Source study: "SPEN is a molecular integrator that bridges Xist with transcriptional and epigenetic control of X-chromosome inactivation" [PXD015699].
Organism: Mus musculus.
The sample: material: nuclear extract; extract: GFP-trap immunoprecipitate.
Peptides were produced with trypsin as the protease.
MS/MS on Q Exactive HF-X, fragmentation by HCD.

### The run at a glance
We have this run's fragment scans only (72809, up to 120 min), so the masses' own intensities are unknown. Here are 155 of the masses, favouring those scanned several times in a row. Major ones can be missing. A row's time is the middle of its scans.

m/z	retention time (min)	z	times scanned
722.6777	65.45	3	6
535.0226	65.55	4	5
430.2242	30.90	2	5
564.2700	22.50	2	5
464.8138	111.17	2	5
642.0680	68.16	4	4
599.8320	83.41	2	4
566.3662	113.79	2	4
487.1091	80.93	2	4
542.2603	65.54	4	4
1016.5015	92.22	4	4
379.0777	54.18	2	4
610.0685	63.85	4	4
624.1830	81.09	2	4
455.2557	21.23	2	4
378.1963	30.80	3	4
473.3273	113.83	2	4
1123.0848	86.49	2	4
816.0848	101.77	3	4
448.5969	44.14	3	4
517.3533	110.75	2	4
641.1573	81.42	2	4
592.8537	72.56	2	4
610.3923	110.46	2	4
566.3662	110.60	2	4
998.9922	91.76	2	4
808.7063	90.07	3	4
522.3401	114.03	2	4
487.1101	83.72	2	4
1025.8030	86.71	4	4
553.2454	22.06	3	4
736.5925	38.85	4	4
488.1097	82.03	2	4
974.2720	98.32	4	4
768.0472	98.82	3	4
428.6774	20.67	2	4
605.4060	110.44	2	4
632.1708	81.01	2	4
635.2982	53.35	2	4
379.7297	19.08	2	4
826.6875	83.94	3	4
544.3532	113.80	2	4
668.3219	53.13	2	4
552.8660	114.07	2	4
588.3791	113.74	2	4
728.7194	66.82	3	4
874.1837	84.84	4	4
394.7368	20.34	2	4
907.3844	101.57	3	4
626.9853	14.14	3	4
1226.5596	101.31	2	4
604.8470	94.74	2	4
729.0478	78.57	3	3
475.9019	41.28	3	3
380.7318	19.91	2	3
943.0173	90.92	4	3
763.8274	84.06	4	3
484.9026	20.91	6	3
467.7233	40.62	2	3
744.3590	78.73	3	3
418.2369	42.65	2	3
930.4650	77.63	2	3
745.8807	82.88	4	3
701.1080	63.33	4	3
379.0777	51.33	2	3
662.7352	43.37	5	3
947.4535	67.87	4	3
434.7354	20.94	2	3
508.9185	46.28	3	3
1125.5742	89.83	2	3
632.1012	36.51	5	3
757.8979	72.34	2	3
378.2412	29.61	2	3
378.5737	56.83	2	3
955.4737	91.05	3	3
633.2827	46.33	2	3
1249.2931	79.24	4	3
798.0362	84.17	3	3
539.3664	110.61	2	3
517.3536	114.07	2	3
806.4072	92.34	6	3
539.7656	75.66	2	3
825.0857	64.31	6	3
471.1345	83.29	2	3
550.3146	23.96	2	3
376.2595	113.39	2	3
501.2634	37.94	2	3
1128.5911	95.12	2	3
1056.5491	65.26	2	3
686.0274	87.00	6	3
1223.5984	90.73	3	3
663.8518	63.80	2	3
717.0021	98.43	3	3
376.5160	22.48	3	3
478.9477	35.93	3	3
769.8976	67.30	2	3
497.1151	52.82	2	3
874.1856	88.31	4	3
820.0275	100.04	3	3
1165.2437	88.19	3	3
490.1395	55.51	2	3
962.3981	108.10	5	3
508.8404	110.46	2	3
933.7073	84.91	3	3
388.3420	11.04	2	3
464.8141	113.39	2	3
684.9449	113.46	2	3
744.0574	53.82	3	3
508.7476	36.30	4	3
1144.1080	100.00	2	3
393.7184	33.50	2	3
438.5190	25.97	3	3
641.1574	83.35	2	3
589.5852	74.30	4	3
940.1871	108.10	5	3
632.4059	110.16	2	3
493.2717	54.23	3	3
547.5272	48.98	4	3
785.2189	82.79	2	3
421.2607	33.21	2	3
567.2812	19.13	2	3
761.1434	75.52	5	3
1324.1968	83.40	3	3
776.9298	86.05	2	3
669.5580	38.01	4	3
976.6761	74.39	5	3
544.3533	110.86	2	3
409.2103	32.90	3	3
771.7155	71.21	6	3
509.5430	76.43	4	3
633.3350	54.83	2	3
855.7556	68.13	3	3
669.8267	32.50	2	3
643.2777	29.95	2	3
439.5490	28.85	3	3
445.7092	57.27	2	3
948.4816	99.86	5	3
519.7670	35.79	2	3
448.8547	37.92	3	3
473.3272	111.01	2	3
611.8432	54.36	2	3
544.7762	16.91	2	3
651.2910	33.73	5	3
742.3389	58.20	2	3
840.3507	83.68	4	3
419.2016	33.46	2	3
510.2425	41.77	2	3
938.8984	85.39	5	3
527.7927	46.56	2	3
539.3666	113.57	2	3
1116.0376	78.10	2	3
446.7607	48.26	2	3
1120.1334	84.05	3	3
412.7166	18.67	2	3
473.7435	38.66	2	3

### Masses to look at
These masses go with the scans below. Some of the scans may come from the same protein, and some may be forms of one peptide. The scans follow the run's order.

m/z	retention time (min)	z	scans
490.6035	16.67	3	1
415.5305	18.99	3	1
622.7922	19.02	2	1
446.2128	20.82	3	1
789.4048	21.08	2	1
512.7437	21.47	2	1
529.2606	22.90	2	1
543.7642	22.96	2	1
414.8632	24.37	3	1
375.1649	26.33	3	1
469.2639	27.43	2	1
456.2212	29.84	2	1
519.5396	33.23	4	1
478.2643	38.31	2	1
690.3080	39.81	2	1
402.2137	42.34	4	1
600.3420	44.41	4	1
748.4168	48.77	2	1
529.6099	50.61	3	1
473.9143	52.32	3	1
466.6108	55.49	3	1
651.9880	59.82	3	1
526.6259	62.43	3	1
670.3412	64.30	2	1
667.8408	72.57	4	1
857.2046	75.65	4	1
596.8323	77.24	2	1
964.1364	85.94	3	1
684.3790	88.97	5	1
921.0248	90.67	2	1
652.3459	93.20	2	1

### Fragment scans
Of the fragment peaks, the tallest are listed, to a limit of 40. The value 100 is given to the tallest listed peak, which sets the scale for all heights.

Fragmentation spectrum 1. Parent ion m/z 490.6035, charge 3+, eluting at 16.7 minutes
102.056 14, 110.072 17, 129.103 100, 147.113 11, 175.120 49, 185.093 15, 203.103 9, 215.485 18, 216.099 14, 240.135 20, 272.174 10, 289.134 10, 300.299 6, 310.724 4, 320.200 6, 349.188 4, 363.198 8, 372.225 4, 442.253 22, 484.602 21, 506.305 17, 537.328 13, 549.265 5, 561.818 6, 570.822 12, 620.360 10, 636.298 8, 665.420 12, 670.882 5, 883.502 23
Candidate peptides: {"ETVEKPEEKPRK": "99%"}
From: Protein PRRC2C (Prrc2c, Q3TLH4)
Annotated peaks: 147.113 y1 +K, 883.502 y7, 442.253 y7^2, 506.305 y8^2 +K, 570.822 y9^2 +E, 620.360 y10^2 +V, 670.882 y11^2 +T, 129.103 y1-H2O, 320.200 y5-H2O^2, 561.818 y9-H2O^2, 102.056 a1, 203.103 a2, 484.602 prec-H2O^3

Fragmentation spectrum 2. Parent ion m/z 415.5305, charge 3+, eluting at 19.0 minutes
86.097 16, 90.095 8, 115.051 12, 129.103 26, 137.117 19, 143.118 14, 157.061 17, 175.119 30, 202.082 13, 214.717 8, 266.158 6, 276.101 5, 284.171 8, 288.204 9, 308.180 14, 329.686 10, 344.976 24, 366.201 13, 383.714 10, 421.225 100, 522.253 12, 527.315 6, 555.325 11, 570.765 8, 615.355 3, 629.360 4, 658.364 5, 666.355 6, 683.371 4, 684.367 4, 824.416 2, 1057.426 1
Candidate peptides: {"SNSDPEFHRR": "90%"}
From: BCLAF1 and THRAP3 family member 3 (Bclaf3, A2AG58)
Annotated peaks: 175.119 y1 +R, 615.355 y4 +FHR, 308.180 y4^2, 421.225 y6^2 +PE, 522.253 y8^2 +SD, 202.082 b2 +SN, 824.416 y6-NH3, 570.765 y9-NH3^2

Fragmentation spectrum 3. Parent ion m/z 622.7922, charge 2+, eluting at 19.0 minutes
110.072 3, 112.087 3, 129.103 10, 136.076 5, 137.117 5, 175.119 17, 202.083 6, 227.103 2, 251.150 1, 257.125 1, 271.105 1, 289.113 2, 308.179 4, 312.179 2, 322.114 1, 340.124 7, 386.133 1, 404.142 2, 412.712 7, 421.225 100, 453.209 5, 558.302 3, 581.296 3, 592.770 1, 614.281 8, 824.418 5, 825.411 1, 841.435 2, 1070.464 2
The same neutral mass as scan 2, in a different charge state and at about the same time. Recurring here: scan 2's b2, y1 and y6^2.
Candidate peptides: {"SNSDPEFHRR": "90%"}
From: BCLAF1 and THRAP3 family member 3 (Bclaf3, A2AG58)
Annotated peaks: 175.119 y1 +R, 841.435 y6, 421.225 y6^2, 202.083 b2 +SN, 289.113 b3 +S, 404.142 b4 +D, 1070.464 b9, 824.418 y6-NH3, 412.712 y6-NH3^2, 271.105 b3-H2O, 386.133 b4-H2O, 614.281 prec-NH3^2, 227.103 internal PE, 110.072 imm. H, 112.087 imm. R-NH3

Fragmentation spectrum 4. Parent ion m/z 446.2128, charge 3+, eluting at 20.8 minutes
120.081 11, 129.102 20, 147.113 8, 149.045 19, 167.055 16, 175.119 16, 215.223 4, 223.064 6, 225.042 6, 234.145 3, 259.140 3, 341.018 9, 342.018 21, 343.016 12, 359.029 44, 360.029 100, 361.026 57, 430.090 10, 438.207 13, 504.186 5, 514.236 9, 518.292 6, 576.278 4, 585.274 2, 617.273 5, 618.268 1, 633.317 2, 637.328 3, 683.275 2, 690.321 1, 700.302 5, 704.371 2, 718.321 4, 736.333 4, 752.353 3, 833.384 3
Candidate peptides: {"NRQDADFNQTK": "90%"}
From: BCLAF1 and THRAP3 family member 3 (Bclaf3, A2AG58)
Annotated peaks: 147.113 y1 +K, 637.328 y5, 752.353 y6 +D, 514.236 b4, 585.274 b5 +A, 700.302 b6 +D, 129.102 y1-H2O, 683.275 b6-NH3, 120.081 imm. F

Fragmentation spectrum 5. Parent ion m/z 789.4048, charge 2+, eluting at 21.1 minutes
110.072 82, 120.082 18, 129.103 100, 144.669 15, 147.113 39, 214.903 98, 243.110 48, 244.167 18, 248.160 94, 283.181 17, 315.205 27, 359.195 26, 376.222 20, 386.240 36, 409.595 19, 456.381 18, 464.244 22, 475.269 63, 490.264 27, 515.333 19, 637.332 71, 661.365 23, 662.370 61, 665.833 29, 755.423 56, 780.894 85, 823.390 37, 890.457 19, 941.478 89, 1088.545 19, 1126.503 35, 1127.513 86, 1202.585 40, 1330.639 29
Against scan 4, this peptide measures about 241.18 Da heavier. Shared peaks include that scan's y1 and y5. Shifted by that mass: scan 4's b4 to 755.423 (b6 here), b6 to 941.478 (b8 here).
Candidate peptides: {"IKNRQDADFNQTK": "99%"}
From: BCLAF1 and THRAP3 family member 3 (Bclaf3, A2AG58)
Annotated peaks: 147.113 y1 +K, 248.160 y2 +T, 376.222 y3 +Q, 490.264 y4 +N, 637.332 y5 +F, 823.390 y7 +AD, 755.423 b6, 941.478 b8 +AD, 1088.545 b9 +F, 1202.585 b10 +N, 1330.639 b11 +Q, 665.833 b11^2, 129.103 y1-H2O, 359.195 y3-NH3, 780.894 prec-NH3^2, 243.110 internal NQ, 120.082 imm. F

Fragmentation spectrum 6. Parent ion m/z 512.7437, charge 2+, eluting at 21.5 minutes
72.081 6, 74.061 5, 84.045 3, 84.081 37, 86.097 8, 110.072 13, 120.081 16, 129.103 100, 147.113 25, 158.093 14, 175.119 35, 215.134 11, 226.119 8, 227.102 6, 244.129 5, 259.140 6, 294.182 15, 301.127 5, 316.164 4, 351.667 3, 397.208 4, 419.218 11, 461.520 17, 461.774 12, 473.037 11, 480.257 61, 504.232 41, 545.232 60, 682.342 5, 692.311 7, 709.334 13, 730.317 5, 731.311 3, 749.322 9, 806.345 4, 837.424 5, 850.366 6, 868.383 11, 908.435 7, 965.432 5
Candidate peptides: {"RGSEDFGTR": "99%"}
From: BCLAF1 and THRAP3 family member 3 (Bclaf3, A2AG58)
Annotated peaks: 175.119 y1 +R, 480.257 y4 +FGT, 868.383 y8, 545.232 b5, 749.322 b7 +FG, 850.366 b8 +T, 158.093 y1-NH3, 259.140 y2-NH3, 316.164 y3-NH3, 731.311 b7-H2O, 504.232 prec-NH3^2, 74.061 imm. T, 84.045 imm. E-H2O, 120.081 imm. F

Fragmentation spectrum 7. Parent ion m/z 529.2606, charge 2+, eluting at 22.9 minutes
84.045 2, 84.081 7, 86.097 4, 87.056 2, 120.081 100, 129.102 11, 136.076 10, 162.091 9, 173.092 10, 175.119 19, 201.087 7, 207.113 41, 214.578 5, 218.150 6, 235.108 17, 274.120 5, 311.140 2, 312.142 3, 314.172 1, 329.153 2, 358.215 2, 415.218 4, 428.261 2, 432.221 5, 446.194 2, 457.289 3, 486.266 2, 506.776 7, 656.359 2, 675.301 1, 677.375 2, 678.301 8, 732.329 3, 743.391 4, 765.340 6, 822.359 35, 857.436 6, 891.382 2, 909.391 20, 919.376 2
Candidate peptides: {"AENSQLTER(+10.01)": "80%", "something unlisted": "20%"}
From: Ribosome-binding protein 1 (Rrbp1, Q99PL5), if the peptide is right
Annotated peaks: 314.172 y2 +ER(+10.01), 415.218 y3 +T, 656.359 y5 +QL, 743.391 y6 +S, 857.436 y7 +N, 201.087 b2 +AE, 173.092 a2, 84.045 imm. E-H2O, 86.097 imm. L/I, 87.056 imm. N

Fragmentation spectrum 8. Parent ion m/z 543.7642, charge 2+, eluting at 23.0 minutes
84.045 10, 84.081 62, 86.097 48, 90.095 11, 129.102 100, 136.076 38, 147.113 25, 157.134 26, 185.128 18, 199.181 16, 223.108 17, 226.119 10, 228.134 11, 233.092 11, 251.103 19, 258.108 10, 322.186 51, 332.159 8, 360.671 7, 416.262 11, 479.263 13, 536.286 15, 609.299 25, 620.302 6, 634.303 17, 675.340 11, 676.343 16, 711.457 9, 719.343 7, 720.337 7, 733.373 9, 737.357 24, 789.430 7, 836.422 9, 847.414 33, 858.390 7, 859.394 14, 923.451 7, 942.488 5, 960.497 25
Candidate peptides: no peptide assigned

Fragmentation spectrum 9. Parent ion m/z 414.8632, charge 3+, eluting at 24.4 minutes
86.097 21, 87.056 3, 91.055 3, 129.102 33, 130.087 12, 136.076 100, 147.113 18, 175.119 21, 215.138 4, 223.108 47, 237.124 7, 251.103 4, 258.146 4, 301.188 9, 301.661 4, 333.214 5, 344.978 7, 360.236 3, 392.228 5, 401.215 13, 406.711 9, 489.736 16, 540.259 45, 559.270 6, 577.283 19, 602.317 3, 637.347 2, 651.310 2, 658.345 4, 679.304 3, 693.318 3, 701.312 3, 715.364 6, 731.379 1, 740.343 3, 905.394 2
Candidate peptides: {"YTEREYPER": "99%"}
From: BCLAF1 and THRAP3 family member 3 (Bclaf3, A2AG58)
Annotated peaks: 175.119 y1 +R, 401.215 y3 +PE, 693.318 y5 +EY, 489.736 y7^2 +ER, 540.259 y8^2 +T, 679.304 b5, 237.124 a2, 651.310 a5, 136.076 imm. Y

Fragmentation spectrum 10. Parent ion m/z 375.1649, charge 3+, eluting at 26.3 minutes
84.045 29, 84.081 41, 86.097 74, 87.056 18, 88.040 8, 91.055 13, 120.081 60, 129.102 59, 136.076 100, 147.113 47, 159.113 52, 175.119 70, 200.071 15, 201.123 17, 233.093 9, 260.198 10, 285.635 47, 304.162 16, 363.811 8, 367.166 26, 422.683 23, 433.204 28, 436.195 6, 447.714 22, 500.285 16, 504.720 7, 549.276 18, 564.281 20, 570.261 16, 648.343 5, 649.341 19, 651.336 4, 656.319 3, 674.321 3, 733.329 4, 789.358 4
Candidate peptides: {"NFEYHEER": "99%"}
From: BCLAF1 and THRAP3 family member 3 (Bclaf3, A2AG58)
Annotated peaks: 175.119 y1 +R, 304.162 y2 +E, 433.204 y3 +E, 570.261 y4 +H, 285.635 y4^2, 733.329 y5 +Y, 367.166 y5^2, 422.683 y6-H2O^2, 87.056 a1, 84.045 imm. E-H2O, 120.081 imm. F, 136.076 imm. Y

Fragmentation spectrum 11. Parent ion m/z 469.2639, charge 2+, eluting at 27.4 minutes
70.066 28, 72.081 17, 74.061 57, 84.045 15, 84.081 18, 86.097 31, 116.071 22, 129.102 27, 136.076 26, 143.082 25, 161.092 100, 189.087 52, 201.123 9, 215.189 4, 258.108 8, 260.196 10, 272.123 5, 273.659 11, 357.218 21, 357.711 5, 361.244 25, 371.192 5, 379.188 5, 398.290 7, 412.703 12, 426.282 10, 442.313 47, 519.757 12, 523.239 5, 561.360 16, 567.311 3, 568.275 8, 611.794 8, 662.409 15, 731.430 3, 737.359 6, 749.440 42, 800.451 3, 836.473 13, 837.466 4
Candidate peptides: {"TSSTSLTLK": "99%"}
From: Nuclear pore complex protein Nup88 (Nup88, Q8CEC0)
Annotated peaks: 260.196 y2 +LK, 361.244 y3 +T, 561.360 y5 +SL, 662.409 y6 +T, 749.440 y7 +S, 836.473 y8 +S, 189.087 b2 +TS, 129.102 y1-H2O, 731.430 y7-H2O, 258.108 b3-H2O, 74.061 a1, 161.092 a2, 201.123 internal SL, 84.081 imm. K-NH3, 86.097 imm. L/I

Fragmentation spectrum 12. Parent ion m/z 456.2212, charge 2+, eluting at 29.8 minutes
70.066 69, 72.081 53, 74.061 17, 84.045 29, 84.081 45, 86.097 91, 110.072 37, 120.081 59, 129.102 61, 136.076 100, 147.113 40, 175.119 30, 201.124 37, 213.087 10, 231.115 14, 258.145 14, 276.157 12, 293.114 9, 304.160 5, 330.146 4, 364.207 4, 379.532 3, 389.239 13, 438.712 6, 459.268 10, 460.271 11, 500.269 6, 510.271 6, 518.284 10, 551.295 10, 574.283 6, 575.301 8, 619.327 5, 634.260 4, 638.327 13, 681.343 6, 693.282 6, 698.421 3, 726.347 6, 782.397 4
Candidate peptides: {"ETYELEK": "99%"}
From: Mitochondrial assembly of ribosomal large subunit protein 1 (Malsu1, Q9CWV0)
Annotated peaks: 147.113 y1 +K, 276.157 y2 +E, 389.239 y3 +L, 518.284 y4 +E, 681.343 y5 +Y, 782.397 y6 +T, 129.102 y1-H2O, 258.145 y2-H2O, 500.269 y4-H2O, 213.087 b2-H2O, 74.061 imm. T, 84.045 imm. E-H2O, 84.081 imm. K-NH3, 86.097 imm. L/I, 136.076 imm. Y

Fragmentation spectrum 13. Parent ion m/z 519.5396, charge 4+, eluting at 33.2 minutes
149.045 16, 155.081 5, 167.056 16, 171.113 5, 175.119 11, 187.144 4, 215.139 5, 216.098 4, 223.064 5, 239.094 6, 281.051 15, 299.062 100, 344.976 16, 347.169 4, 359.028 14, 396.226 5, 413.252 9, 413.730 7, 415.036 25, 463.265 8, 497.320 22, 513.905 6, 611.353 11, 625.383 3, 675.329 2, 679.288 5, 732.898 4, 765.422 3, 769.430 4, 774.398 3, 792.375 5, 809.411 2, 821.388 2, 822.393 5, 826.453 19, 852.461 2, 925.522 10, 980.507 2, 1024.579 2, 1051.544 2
Candidate peptides: {"KGNLPTPGSQAVVGGSQPPRK": "99%"}
From: E3 ubiquitin-protein ligase ZNF598 (Znf598, Q80YR4)
Annotated peaks: 497.320 y4, 625.383 y5 +Q, 769.430 y7 +GS, 826.453 y8 +G, 413.730 y8^2, 925.522 y9 +V, 463.265 y9^2, 1024.579 y10 +V, 732.898 y15^2, 413.252 b4, 611.353 b6 +PT, 765.422 b8 +PG, 852.461 b9 +S, 980.507 b10 +Q, 1051.544 b11 +A, 396.226 b4-NH3

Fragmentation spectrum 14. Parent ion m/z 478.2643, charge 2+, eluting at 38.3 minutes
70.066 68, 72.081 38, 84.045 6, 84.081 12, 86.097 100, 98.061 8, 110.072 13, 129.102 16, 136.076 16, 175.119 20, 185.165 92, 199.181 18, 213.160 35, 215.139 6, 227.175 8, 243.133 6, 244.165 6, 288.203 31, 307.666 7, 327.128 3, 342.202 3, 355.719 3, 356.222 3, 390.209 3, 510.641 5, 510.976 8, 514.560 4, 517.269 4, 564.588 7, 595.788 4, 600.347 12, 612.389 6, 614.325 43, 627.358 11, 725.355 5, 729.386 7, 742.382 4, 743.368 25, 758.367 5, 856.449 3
Candidate peptides: {"VIEPNDLR": "99%"}
From: BCLAF1 and THRAP3 family member 3 (Bclaf3, A2AG58)
Annotated peaks: 175.119 y1 +R, 288.203 y2 +L, 517.269 y4 +ND, 614.325 y5 +P, 307.666 y5^2, 743.368 y6 +E, 856.449 y7 +I, 213.160 b2 +VI, 342.202 b3 +E, 725.355 y6-H2O, 185.165 a2, 215.139 internal IE-CO, 243.133 internal IE, 327.128 internal PND, 70.066 imm. P, 72.081 imm. V, 84.045 imm. E-H2O, 86.097 imm. L/I

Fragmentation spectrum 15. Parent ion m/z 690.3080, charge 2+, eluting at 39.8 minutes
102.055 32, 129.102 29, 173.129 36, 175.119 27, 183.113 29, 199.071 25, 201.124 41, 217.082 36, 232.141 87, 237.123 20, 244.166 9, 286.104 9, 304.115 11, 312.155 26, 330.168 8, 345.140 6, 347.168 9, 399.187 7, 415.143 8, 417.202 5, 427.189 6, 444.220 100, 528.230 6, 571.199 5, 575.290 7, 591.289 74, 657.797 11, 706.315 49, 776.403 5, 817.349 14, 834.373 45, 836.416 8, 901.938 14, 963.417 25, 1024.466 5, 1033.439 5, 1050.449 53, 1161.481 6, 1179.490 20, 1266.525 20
Candidate peptides: {"LSESEQDFPDGR": "99%"}
From: BCLAF1 and THRAP3 family member 3 (Bclaf3, A2AG58)
Annotated peaks: 175.119 y1 +R, 232.141 y2 +G, 347.168 y3 +D, 444.220 y4 +P, 591.289 y5 +F, 706.315 y6 +D, 834.373 y7 +Q, 963.417 y8 +E, 1050.449 y9 +S, 1179.490 y10 +E, 1266.525 y11 +S, 201.124 b2 +LS, 330.168 b3 +E, 417.202 b4 +S, 1033.439 b9, 427.189 y4-NH3, 817.349 y7-NH3, 1161.481 y10-H2O, 183.113 b2-H2O, 312.155 b3-H2O, 399.187 b4-H2O, 528.230 b5-H2O, 173.129 a2, 199.071 internal SE-H2O, 217.082 internal SE, 286.104 internal SES-H2O, 304.115 internal SES, 345.140 internal SEQ, 102.055 imm. E

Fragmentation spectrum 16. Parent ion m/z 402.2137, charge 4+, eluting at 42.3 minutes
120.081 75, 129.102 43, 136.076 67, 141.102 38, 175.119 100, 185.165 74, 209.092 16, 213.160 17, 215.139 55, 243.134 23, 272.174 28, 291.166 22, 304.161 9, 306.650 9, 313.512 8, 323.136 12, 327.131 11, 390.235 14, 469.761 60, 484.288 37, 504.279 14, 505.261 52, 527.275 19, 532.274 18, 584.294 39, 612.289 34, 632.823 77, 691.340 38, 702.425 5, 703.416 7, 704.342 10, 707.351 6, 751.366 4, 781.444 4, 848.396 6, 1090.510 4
Compared with scan 14, the neutral mass is about 650.31 Da heavier. Shared peaks include scan 14's b2 and y1. Shifted by that mass, divided by the ion's charge: scan 14's y5^2 to 632.823 (y10^2 here).
Candidate peptides: {"VIEPNDLRHDIER": "99%"}
From: BCLAF1 and THRAP3 family member 3 (Bclaf3, A2AG58)
Annotated peaks: 175.119 y1 +R, 304.161 y2 +E, 532.274 y4 +DI, 469.761 y7^2 +LRH, 313.512 y7^3, 527.275 y8^2 +D, 584.294 y9^2 +N, 632.823 y10^2 +P, 213.160 b2 +VI, 707.351 b12-H2O^2, 185.165 a2, 215.139 internal IE-CO, 243.134 internal IE, 327.131 internal PND

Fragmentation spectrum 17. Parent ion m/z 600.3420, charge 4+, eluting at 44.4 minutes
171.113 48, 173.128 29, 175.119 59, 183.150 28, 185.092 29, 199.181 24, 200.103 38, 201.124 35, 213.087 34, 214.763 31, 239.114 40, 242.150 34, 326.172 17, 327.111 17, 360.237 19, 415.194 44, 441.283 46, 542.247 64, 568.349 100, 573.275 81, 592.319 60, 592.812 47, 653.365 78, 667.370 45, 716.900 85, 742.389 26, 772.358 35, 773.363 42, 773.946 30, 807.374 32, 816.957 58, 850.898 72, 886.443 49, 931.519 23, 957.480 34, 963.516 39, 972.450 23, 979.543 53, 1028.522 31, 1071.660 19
Candidate peptides: {"AQKLPDLSLVENKEHKPGPIGK": "90%"}
From: Protein PRRC2C (Prrc2c, Q3TLH4)
Annotated peaks: 568.349 y6, 667.370 y12^2, 716.900 y13^2 +V, 816.957 y15^2 +SL, 979.543 y18^2 +PDL, 200.103 b2 +AQ, 441.283 b4 +KL, 653.365 b6 +PD, 326.172 internal LPD

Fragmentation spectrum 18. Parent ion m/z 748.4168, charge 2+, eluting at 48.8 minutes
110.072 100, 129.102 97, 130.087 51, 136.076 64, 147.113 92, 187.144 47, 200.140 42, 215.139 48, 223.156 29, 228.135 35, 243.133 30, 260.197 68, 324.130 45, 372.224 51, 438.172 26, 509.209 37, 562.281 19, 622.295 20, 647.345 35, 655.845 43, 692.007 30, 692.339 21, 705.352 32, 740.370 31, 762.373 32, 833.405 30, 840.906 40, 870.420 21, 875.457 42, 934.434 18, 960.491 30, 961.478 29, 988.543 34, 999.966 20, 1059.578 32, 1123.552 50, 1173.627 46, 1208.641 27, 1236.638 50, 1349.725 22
Candidate peptides: {"ATQVFREQYILK": "90%"}
From: Nuclear pore complex protein Nup88 (Nup88, Q8CEC0)
Annotated peaks: 147.113 y1 +K, 260.197 y2 +L, 960.491 b8, 1123.552 b9 +Y, 562.281 b9^2, 1236.638 b10 +I, 1349.725 b11 +L, 129.102 y1-H2O, 130.087 y1-NH3, 1208.641 a10, 136.076 imm. Y

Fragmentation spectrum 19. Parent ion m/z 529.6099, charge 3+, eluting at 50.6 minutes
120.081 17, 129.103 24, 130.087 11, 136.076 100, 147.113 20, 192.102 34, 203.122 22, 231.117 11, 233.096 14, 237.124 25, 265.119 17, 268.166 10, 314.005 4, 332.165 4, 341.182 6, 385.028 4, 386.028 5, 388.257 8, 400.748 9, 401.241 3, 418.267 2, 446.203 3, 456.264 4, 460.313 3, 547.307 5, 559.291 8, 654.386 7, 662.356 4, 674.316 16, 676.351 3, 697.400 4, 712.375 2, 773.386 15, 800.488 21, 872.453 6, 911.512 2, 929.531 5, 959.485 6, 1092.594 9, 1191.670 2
Candidate peptides: {"YTMVYEPDKTLVK": "99%"}
From: BCLAF1 and THRAP3 family member 3 (Bclaf3, A2AG58)
Annotated peaks: 147.113 y1 +K, 460.313 y4 +TLV, 800.488 y7 +PDK, 400.748 y7^2, 929.531 y8 +E, 1092.594 y9 +Y, 1191.670 y10 +V, 712.375 y12^2 +TM, 265.119 b2 +YT, 129.103 y1-H2O, 130.087 y1-NH3, 911.512 y8-H2O, 456.264 y8-H2O^2, 237.124 a2, 203.122 internal MV-CO, 231.117 internal MV, 233.096 internal TM, 332.165 internal TMV, 341.182 internal PDK, 654.386 internal PDKTLV, 136.076 imm. Y

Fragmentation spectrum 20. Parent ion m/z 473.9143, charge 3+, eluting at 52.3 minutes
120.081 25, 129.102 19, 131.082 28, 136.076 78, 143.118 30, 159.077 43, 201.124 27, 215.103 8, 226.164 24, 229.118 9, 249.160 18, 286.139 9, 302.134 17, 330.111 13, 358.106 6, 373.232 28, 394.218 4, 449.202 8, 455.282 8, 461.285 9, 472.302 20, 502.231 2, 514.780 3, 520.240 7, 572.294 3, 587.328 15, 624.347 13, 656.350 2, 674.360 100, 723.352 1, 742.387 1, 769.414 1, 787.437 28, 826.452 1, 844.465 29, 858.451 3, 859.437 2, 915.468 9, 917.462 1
Candidate peptides: {"YLDLGAYYSARK": "99%"}
From: NADH dehydrogenase [ubiquinone] 1 beta subcomplex subunit 10 (Ndufb10, Q9DCS9)
Annotated peaks: 461.285 y4, 624.347 y5 +Y, 858.451 y7 +AY, 915.468 y8 +G, 514.780 y9^2 +L, 572.294 y10^2 +D, 129.102 y1-H2O, 249.160 a2, 286.139 internal DLG, 136.076 imm. Y

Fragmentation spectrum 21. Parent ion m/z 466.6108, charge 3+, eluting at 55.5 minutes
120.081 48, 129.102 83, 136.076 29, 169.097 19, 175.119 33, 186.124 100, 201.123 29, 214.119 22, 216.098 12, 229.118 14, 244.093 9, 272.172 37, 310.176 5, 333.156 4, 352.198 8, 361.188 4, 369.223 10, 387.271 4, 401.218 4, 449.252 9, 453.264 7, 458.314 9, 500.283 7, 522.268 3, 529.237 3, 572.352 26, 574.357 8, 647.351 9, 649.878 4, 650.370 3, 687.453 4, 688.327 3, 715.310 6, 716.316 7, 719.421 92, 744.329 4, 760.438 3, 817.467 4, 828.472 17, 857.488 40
Candidate peptides: {"VEALKPLFVEPR": "99%"}
From: Regulator of telomere elongation helicase 1 (Rtel1, Q0VGM9)
Annotated peaks: 175.119 y1 +R, 272.172 y2 +P, 401.218 y3 +E, 500.283 y4 +V, 647.351 y5 +F, 760.438 y6 +L, 857.488 y7 +P, 649.878 y11^2, 229.118 b2 +VE, 201.123 a2, 120.081 imm. F

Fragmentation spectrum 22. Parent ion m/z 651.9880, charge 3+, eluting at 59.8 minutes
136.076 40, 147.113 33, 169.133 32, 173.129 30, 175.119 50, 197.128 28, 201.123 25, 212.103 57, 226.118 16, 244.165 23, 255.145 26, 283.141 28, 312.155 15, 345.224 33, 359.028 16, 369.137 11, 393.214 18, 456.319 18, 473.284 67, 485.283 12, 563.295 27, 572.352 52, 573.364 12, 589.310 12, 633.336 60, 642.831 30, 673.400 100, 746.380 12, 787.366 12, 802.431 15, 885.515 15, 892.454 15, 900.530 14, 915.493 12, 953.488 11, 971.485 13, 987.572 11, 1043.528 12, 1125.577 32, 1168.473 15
Candidate peptides: {"GGPAPVDEEDSGGLTVQGLR": "99%"}
From: E3 ubiquitin-protein ligase ZNF598 (Znf598, Q80YR4)
Annotated peaks: 175.119 y1 +R, 345.224 y3 +GL, 473.284 y4 +Q, 572.352 y5 +V, 673.400 y6 +T, 900.530 y9 +GGL, 212.103 b3 +GGP, 283.141 b4 +A, 1168.473 b13, 485.283 y10-H2O^2, 255.145 a4, 169.133 internal PV-CO, 173.129 internal TV-CO, 197.128 internal PV, 201.123 internal TV, 226.118 internal GPA, 312.155 internal PVD

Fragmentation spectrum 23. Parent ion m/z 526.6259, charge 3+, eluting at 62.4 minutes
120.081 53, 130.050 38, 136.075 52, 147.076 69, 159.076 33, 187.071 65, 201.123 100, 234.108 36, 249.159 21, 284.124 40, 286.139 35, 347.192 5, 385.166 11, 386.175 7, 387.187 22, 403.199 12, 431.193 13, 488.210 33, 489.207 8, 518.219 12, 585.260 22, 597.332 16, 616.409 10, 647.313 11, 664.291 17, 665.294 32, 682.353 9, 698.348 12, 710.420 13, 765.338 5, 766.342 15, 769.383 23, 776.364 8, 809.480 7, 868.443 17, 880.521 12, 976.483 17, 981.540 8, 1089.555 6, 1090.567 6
Candidate peptides: {"DRTDPLAVLHLAEK": "99%"}
From: ETS-related transcription factor Elf-3 (Elf3, Q3UPW2)
Annotated peaks: 347.192 y3 +AEK, 597.332 y5 +HL, 710.420 y6 +L, 809.480 y7 +V, 880.521 y8 +A, 488.210 b4, 585.260 b5 +P, 698.348 b6 +L, 769.383 b7 +A, 868.443 b8 +V, 981.540 b9 +L

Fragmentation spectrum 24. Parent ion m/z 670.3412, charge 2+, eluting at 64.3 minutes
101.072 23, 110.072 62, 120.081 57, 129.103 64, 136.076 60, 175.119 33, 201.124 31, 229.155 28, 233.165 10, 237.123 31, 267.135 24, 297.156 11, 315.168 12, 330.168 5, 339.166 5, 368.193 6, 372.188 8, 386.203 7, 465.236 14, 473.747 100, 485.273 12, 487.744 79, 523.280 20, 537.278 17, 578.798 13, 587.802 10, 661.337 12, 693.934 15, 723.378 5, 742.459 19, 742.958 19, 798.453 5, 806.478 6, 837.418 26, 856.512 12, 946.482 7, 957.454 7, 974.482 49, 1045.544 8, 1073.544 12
Candidate peptides: {"(-17.03)-QINDIRNHVTF": "99%"}
From: Nuclear pore complex protein Nup88 (Nup88, Q8CEC0)
Annotated peaks: 267.135 y2 +TF, 339.166 b3 +(-17.03)-QIN, 723.378 b6 +DIR, 837.418 b7 +N, 974.482 b8 +H, 487.744 b8^2, 1073.544 b9 +V, 537.278 b9^2, 587.802 b10^2 +T, 957.454 b8-NH3, 578.798 b10-H2O^2, 946.482 a8, 661.337 prec-H2O^2, 201.124 internal VT, 101.072 imm. Q, 110.072 imm. H, 120.081 imm. F

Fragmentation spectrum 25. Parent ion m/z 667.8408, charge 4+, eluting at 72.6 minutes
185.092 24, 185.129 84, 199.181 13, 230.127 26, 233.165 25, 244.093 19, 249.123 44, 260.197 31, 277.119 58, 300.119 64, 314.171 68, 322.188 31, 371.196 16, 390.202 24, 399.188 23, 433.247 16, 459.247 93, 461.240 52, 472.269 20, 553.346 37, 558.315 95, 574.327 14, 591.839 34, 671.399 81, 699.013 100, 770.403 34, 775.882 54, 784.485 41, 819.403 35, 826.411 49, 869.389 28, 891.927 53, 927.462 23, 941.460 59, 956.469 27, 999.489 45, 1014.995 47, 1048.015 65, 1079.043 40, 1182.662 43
Candidate peptides: {"ALEFIPSDQQNEMVRELDGHVLK": "90%"}
From: Isoform 2 of Pumilio homolog 1 (Pum1, Q80U78-2) (or a close relative)
Annotated peaks: 260.197 y2 +LK, 553.346 y5 +GHV, 770.403 y13^2, 999.489 y17^2, 1048.015 y18^2 +P, 699.013 y18^3, 185.129 b2 +AL, 314.171 b3 +E, 461.240 b4 +F, 574.327 b5 +I, 433.247 a4, 300.119 internal PSD, 390.202 internal LEF
Further peaks fit a co-eluting peptide: ASEPAGGPRREDIVDTMVFKPSDVLLVHFR/5 at m/z 668.55, with 322.188 y2, 459.247 y3, 558.315 y4, 671.399 y5, 784.485 y6, 1182.662 y10

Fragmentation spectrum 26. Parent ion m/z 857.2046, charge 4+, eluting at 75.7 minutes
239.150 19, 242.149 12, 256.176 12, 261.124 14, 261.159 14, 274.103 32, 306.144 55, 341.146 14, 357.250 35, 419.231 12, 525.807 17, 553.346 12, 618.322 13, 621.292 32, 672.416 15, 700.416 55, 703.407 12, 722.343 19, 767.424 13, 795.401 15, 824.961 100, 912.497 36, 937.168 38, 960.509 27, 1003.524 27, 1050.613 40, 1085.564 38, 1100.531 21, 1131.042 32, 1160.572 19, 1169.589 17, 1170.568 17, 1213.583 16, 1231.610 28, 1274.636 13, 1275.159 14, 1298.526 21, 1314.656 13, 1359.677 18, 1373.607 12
Candidate peptides: {"SAFLQAFLGNSLGEARDPPEKFPLHTINTVR": "60%", "something unlisted": "40%"}
From: Mitochondrial Rho GTPase 2 (Rhot2, Q8JZN7), if the peptide is right
Annotated peaks: 703.407 y6, 1050.613 y9 +PLH, 525.807 y9^2, 824.961 y14^2, 960.509 y16^2 +RD, 306.144 b3 +SAF, 419.231 b4 +L, 618.322 b6 +QA, 256.176 y2-H2O, 767.424 y13-H2O^2

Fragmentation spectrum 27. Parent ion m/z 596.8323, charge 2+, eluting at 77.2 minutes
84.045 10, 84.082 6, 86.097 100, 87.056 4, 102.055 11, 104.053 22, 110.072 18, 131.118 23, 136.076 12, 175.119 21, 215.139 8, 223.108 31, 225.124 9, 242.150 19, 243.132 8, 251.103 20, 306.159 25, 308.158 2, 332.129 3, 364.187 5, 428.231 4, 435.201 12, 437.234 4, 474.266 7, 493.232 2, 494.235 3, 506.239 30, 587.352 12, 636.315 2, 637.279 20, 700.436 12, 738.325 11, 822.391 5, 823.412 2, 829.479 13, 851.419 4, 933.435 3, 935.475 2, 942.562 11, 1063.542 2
Candidate peptides: {"SYLEILAEVR": "99%"}
From: U11/U12 small nuclear ribonucleoprotein 48 kDa protein (Snrnp48, Q9D361)
Annotated peaks: 175.119 y1 +R, 474.266 y4 +AEV, 587.352 y5 +L, 700.436 y6 +I, 829.479 y7 +E, 942.562 y8 +L, 251.103 b2 +SY, 364.187 b3 +L, 493.232 b4 +E, 223.108 a2, 215.139 internal LE-CO, 225.124 internal LE-H2O, 243.132 internal LE, 84.045 imm. E-H2O, 86.097 imm. L/I, 102.055 imm. E, 136.076 imm. Y
Further peaks fit a co-eluting peptide: LQWLHQQELAEMKHNLELTMAEMR/5 at m/z 596.70, with 242.150 b2, 306.159 y2, 428.231 b3, 435.201 y3, 506.239 y4, 637.279 y5, 738.325 y6

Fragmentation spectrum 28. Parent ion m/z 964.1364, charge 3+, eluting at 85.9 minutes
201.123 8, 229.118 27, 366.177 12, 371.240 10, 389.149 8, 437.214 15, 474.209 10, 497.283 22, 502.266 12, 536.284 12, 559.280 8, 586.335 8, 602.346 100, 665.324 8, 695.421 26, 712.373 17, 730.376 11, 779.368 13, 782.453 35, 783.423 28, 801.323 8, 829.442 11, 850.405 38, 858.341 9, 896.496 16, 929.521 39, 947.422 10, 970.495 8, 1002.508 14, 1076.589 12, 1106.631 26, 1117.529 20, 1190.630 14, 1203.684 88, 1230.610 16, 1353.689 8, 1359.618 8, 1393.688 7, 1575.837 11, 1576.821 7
Candidate peptides: no reliable match
Some peaks fit a peptide that may have been co-isolated: VEVPGTFVGPPSM(+15.99)PSGMPPLLASQPQPR/3 at m/z 963.83, with 229.118 b2, 497.283 y4, 712.373 y6, 730.376 b7, 829.442 b8, 896.496 y8, 1106.631 y10, 1203.684 y11, 1575.837 y15

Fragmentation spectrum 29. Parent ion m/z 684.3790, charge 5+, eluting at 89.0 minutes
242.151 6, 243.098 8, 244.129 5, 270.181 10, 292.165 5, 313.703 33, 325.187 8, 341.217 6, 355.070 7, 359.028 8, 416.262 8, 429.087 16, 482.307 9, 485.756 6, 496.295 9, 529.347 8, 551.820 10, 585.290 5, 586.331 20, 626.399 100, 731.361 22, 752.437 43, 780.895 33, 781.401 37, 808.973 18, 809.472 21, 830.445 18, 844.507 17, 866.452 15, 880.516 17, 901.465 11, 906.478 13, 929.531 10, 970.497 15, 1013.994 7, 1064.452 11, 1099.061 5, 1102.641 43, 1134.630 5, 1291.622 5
Candidate peptides: {"AYKQDDDLDKVVAVVAALTTAKPEHLPLLQR": "90%"}
From: Regulator of telomere elongation helicase 1 (Rtel1, Q0VGM9)
Annotated peaks: 416.262 y3 +LQR, 529.347 y4 +L, 626.399 y5 +P, 313.703 y5^2, 1102.641 y9, 551.820 y9^2, 752.437 y13^2, 808.973 y14^2 +L, 844.507 y15^2 +A, 929.531 y17^2 +VA, 1064.452 b9, 1291.622 b11 +KV, 731.361 b13^2 +VA, 780.895 b14^2 +V, 830.445 b15^2 +V, 901.465 b17^2 +AA, 242.151 internal LQ, 244.129 internal DK, 270.181 internal VVA, 292.165 internal YK, 341.217 internal AVVA, 781.401 b14^2 13C, 809.472 y14^2 13C

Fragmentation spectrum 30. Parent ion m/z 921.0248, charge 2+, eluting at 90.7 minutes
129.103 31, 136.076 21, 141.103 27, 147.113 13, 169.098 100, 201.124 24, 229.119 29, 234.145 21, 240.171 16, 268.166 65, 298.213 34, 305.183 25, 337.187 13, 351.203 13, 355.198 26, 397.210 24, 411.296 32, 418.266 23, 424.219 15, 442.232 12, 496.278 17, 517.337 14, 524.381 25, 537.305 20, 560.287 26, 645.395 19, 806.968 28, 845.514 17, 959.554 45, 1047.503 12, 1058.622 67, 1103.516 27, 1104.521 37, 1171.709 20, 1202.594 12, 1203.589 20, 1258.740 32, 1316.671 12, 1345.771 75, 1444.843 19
Candidate peptides: {"VEPAVSSIVNSIQVLASK": "99%"}
From: Ribosome-binding protein 1 (Rrbp1, Q99PL5)
Annotated peaks: 147.113 y1 +K, 234.145 y2 +S, 305.183 y3 +A, 418.266 y4 +L, 517.337 y5 +V, 645.395 y6 +Q, 845.514 y8 +SI, 959.554 y9 +N, 1058.622 y10 +V, 1171.709 y11 +I, 1258.740 y12 +S, 1345.771 y13 +S, 1444.843 y14 +V, 806.968 y16^2 +PA, 229.119 b2 +VE, 397.210 b4 +PA, 496.278 b5 +V, 129.103 y1-H2O, 201.124 a2, 141.103 internal PA-CO, 169.098 internal PA, 268.166 internal PAV, 355.198 internal PAVS, 442.232 internal PAVSS

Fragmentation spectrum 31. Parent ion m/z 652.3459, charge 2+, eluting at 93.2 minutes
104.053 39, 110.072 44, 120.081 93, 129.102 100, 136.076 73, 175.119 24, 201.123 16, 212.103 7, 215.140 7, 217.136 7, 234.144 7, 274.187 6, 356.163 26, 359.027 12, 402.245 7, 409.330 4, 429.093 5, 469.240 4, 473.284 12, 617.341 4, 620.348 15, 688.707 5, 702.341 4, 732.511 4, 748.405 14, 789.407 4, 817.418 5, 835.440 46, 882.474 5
Candidate peptides: {"(-17.03)-QLMLSQFAQVR": "99%"}
From: Ubiquitin-associated domain-containing protein 2 (Ubac2, Q8R1K1)
Annotated peaks: 175.119 y1 +R, 274.187 y2 +V, 402.245 y3 +Q, 473.284 y4 +A, 620.348 y5 +F, 748.405 y6 +Q, 835.440 y7 +S, 356.163 b3 +(-17.03)-QLM, 469.240 b4 +L, 817.418 y7-H2O, 201.123 internal LS, 104.053 imm. M, 120.081 imm. F

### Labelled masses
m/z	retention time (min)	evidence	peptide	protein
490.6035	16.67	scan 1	ETVEKPEEKPRK	Prrc2c
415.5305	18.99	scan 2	SNSDPEFHRR	Bclaf3
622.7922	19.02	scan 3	SNSDPEFHRR	Bclaf3
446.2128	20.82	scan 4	NRQDADFNQTK	Bclaf3
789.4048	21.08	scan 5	IKNRQDADFNQTK	Bclaf3
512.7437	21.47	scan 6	RGSEDFGTR	Bclaf3
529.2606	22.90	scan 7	AENSQLTER(+10.01) (uncertain)	Rrbp1, if the peptide is right
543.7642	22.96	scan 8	not assigned	-
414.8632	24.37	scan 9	YTEREYPER	Bclaf3
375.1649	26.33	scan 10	NFEYHEER	Bclaf3
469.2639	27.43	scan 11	TSSTSLTLK	Nup88
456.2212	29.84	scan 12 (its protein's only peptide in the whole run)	ETYELEK	Malsu1 (rests on one peptide)
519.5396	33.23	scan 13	KGNLPTPGSQAVVGGSQPPRK	Znf598
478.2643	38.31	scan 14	VIEPNDLR	Bclaf3
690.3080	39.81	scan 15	LSESEQDFPDGR	Bclaf3
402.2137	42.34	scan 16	VIEPNDLRHDIER	Bclaf3
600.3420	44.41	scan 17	AQKLPDLSLVENKEHKPGPIGK	Prrc2c
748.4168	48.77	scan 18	ATQVFREQYILK	Nup88
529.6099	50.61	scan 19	YTMVYEPDKTLVK	Bclaf3
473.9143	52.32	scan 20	YLDLGAYYSARK	Ndufb10
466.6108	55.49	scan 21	VEALKPLFVEPR	Rtel1
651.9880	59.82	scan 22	GGPAPVDEEDSGGLTVQGLR	Znf598
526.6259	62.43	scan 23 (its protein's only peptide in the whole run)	DRTDPLAVLHLAEK	Elf3 (rests on one peptide)
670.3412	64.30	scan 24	(-17.03)-QINDIRNHVTF	Nup88
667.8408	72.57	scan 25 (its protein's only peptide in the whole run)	ALEFIPSDQQNEMVRELDGHVLK	Pum1 (or a close relative) (rests on one peptide)
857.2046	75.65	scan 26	SAFLQAFLGNSLGEARDPPEKFPLHTINTVR (uncertain)	Rhot2, if the peptide is right
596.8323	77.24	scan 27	SYLEILAEVR	Snrnp48
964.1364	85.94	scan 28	not assigned	-
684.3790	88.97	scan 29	AYKQDDDLDKVVAVVAALTTAKPEHLPLLQR	Rtel1
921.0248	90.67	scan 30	VEPAVSSIVNSIQVLASK	Rrbp1
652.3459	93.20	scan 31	(-17.03)-QLMLSQFAQVR	Ubac2

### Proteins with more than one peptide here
- Scans 1 and 17: 2 peptides of Protein PRRC2C (Prrc2c, Q3TLH4). These scans cover residues 933-944 and 2050-2071 of its 2846 residues.
- Scans 2, 3, 4, 5, 6, 9, 10, 14, 15, 16 and 19: 10 peptides of BCLAF1 and THRAP3 family member 3 (Bclaf3, A2AG58). These scans cover residues 22-29, 208-216, 281-289, 306-317, 515-537 and 549-574 of its 752 residues.
- Scans 11, 18 and 24: 3 peptides of Nuclear pore complex protein Nup88 (Nup88, Q8CEC0). These scans cover residues 168-176, 574-585 and 743-753 of its 753 residues.
- Scans 13 and 22: 2 peptides of E3 ubiquitin-protein ligase ZNF598 (Znf598, Q80YR4). These scans cover residues 509-529 and 540-559 of its 908 residues.
- Scans 21 and 29: 2 peptides of Regulator of telomere elongation helicase 1 (Rtel1, Q0VGM9). These scans cover residues 582-593 and 1065-1095 of its 1203 residues.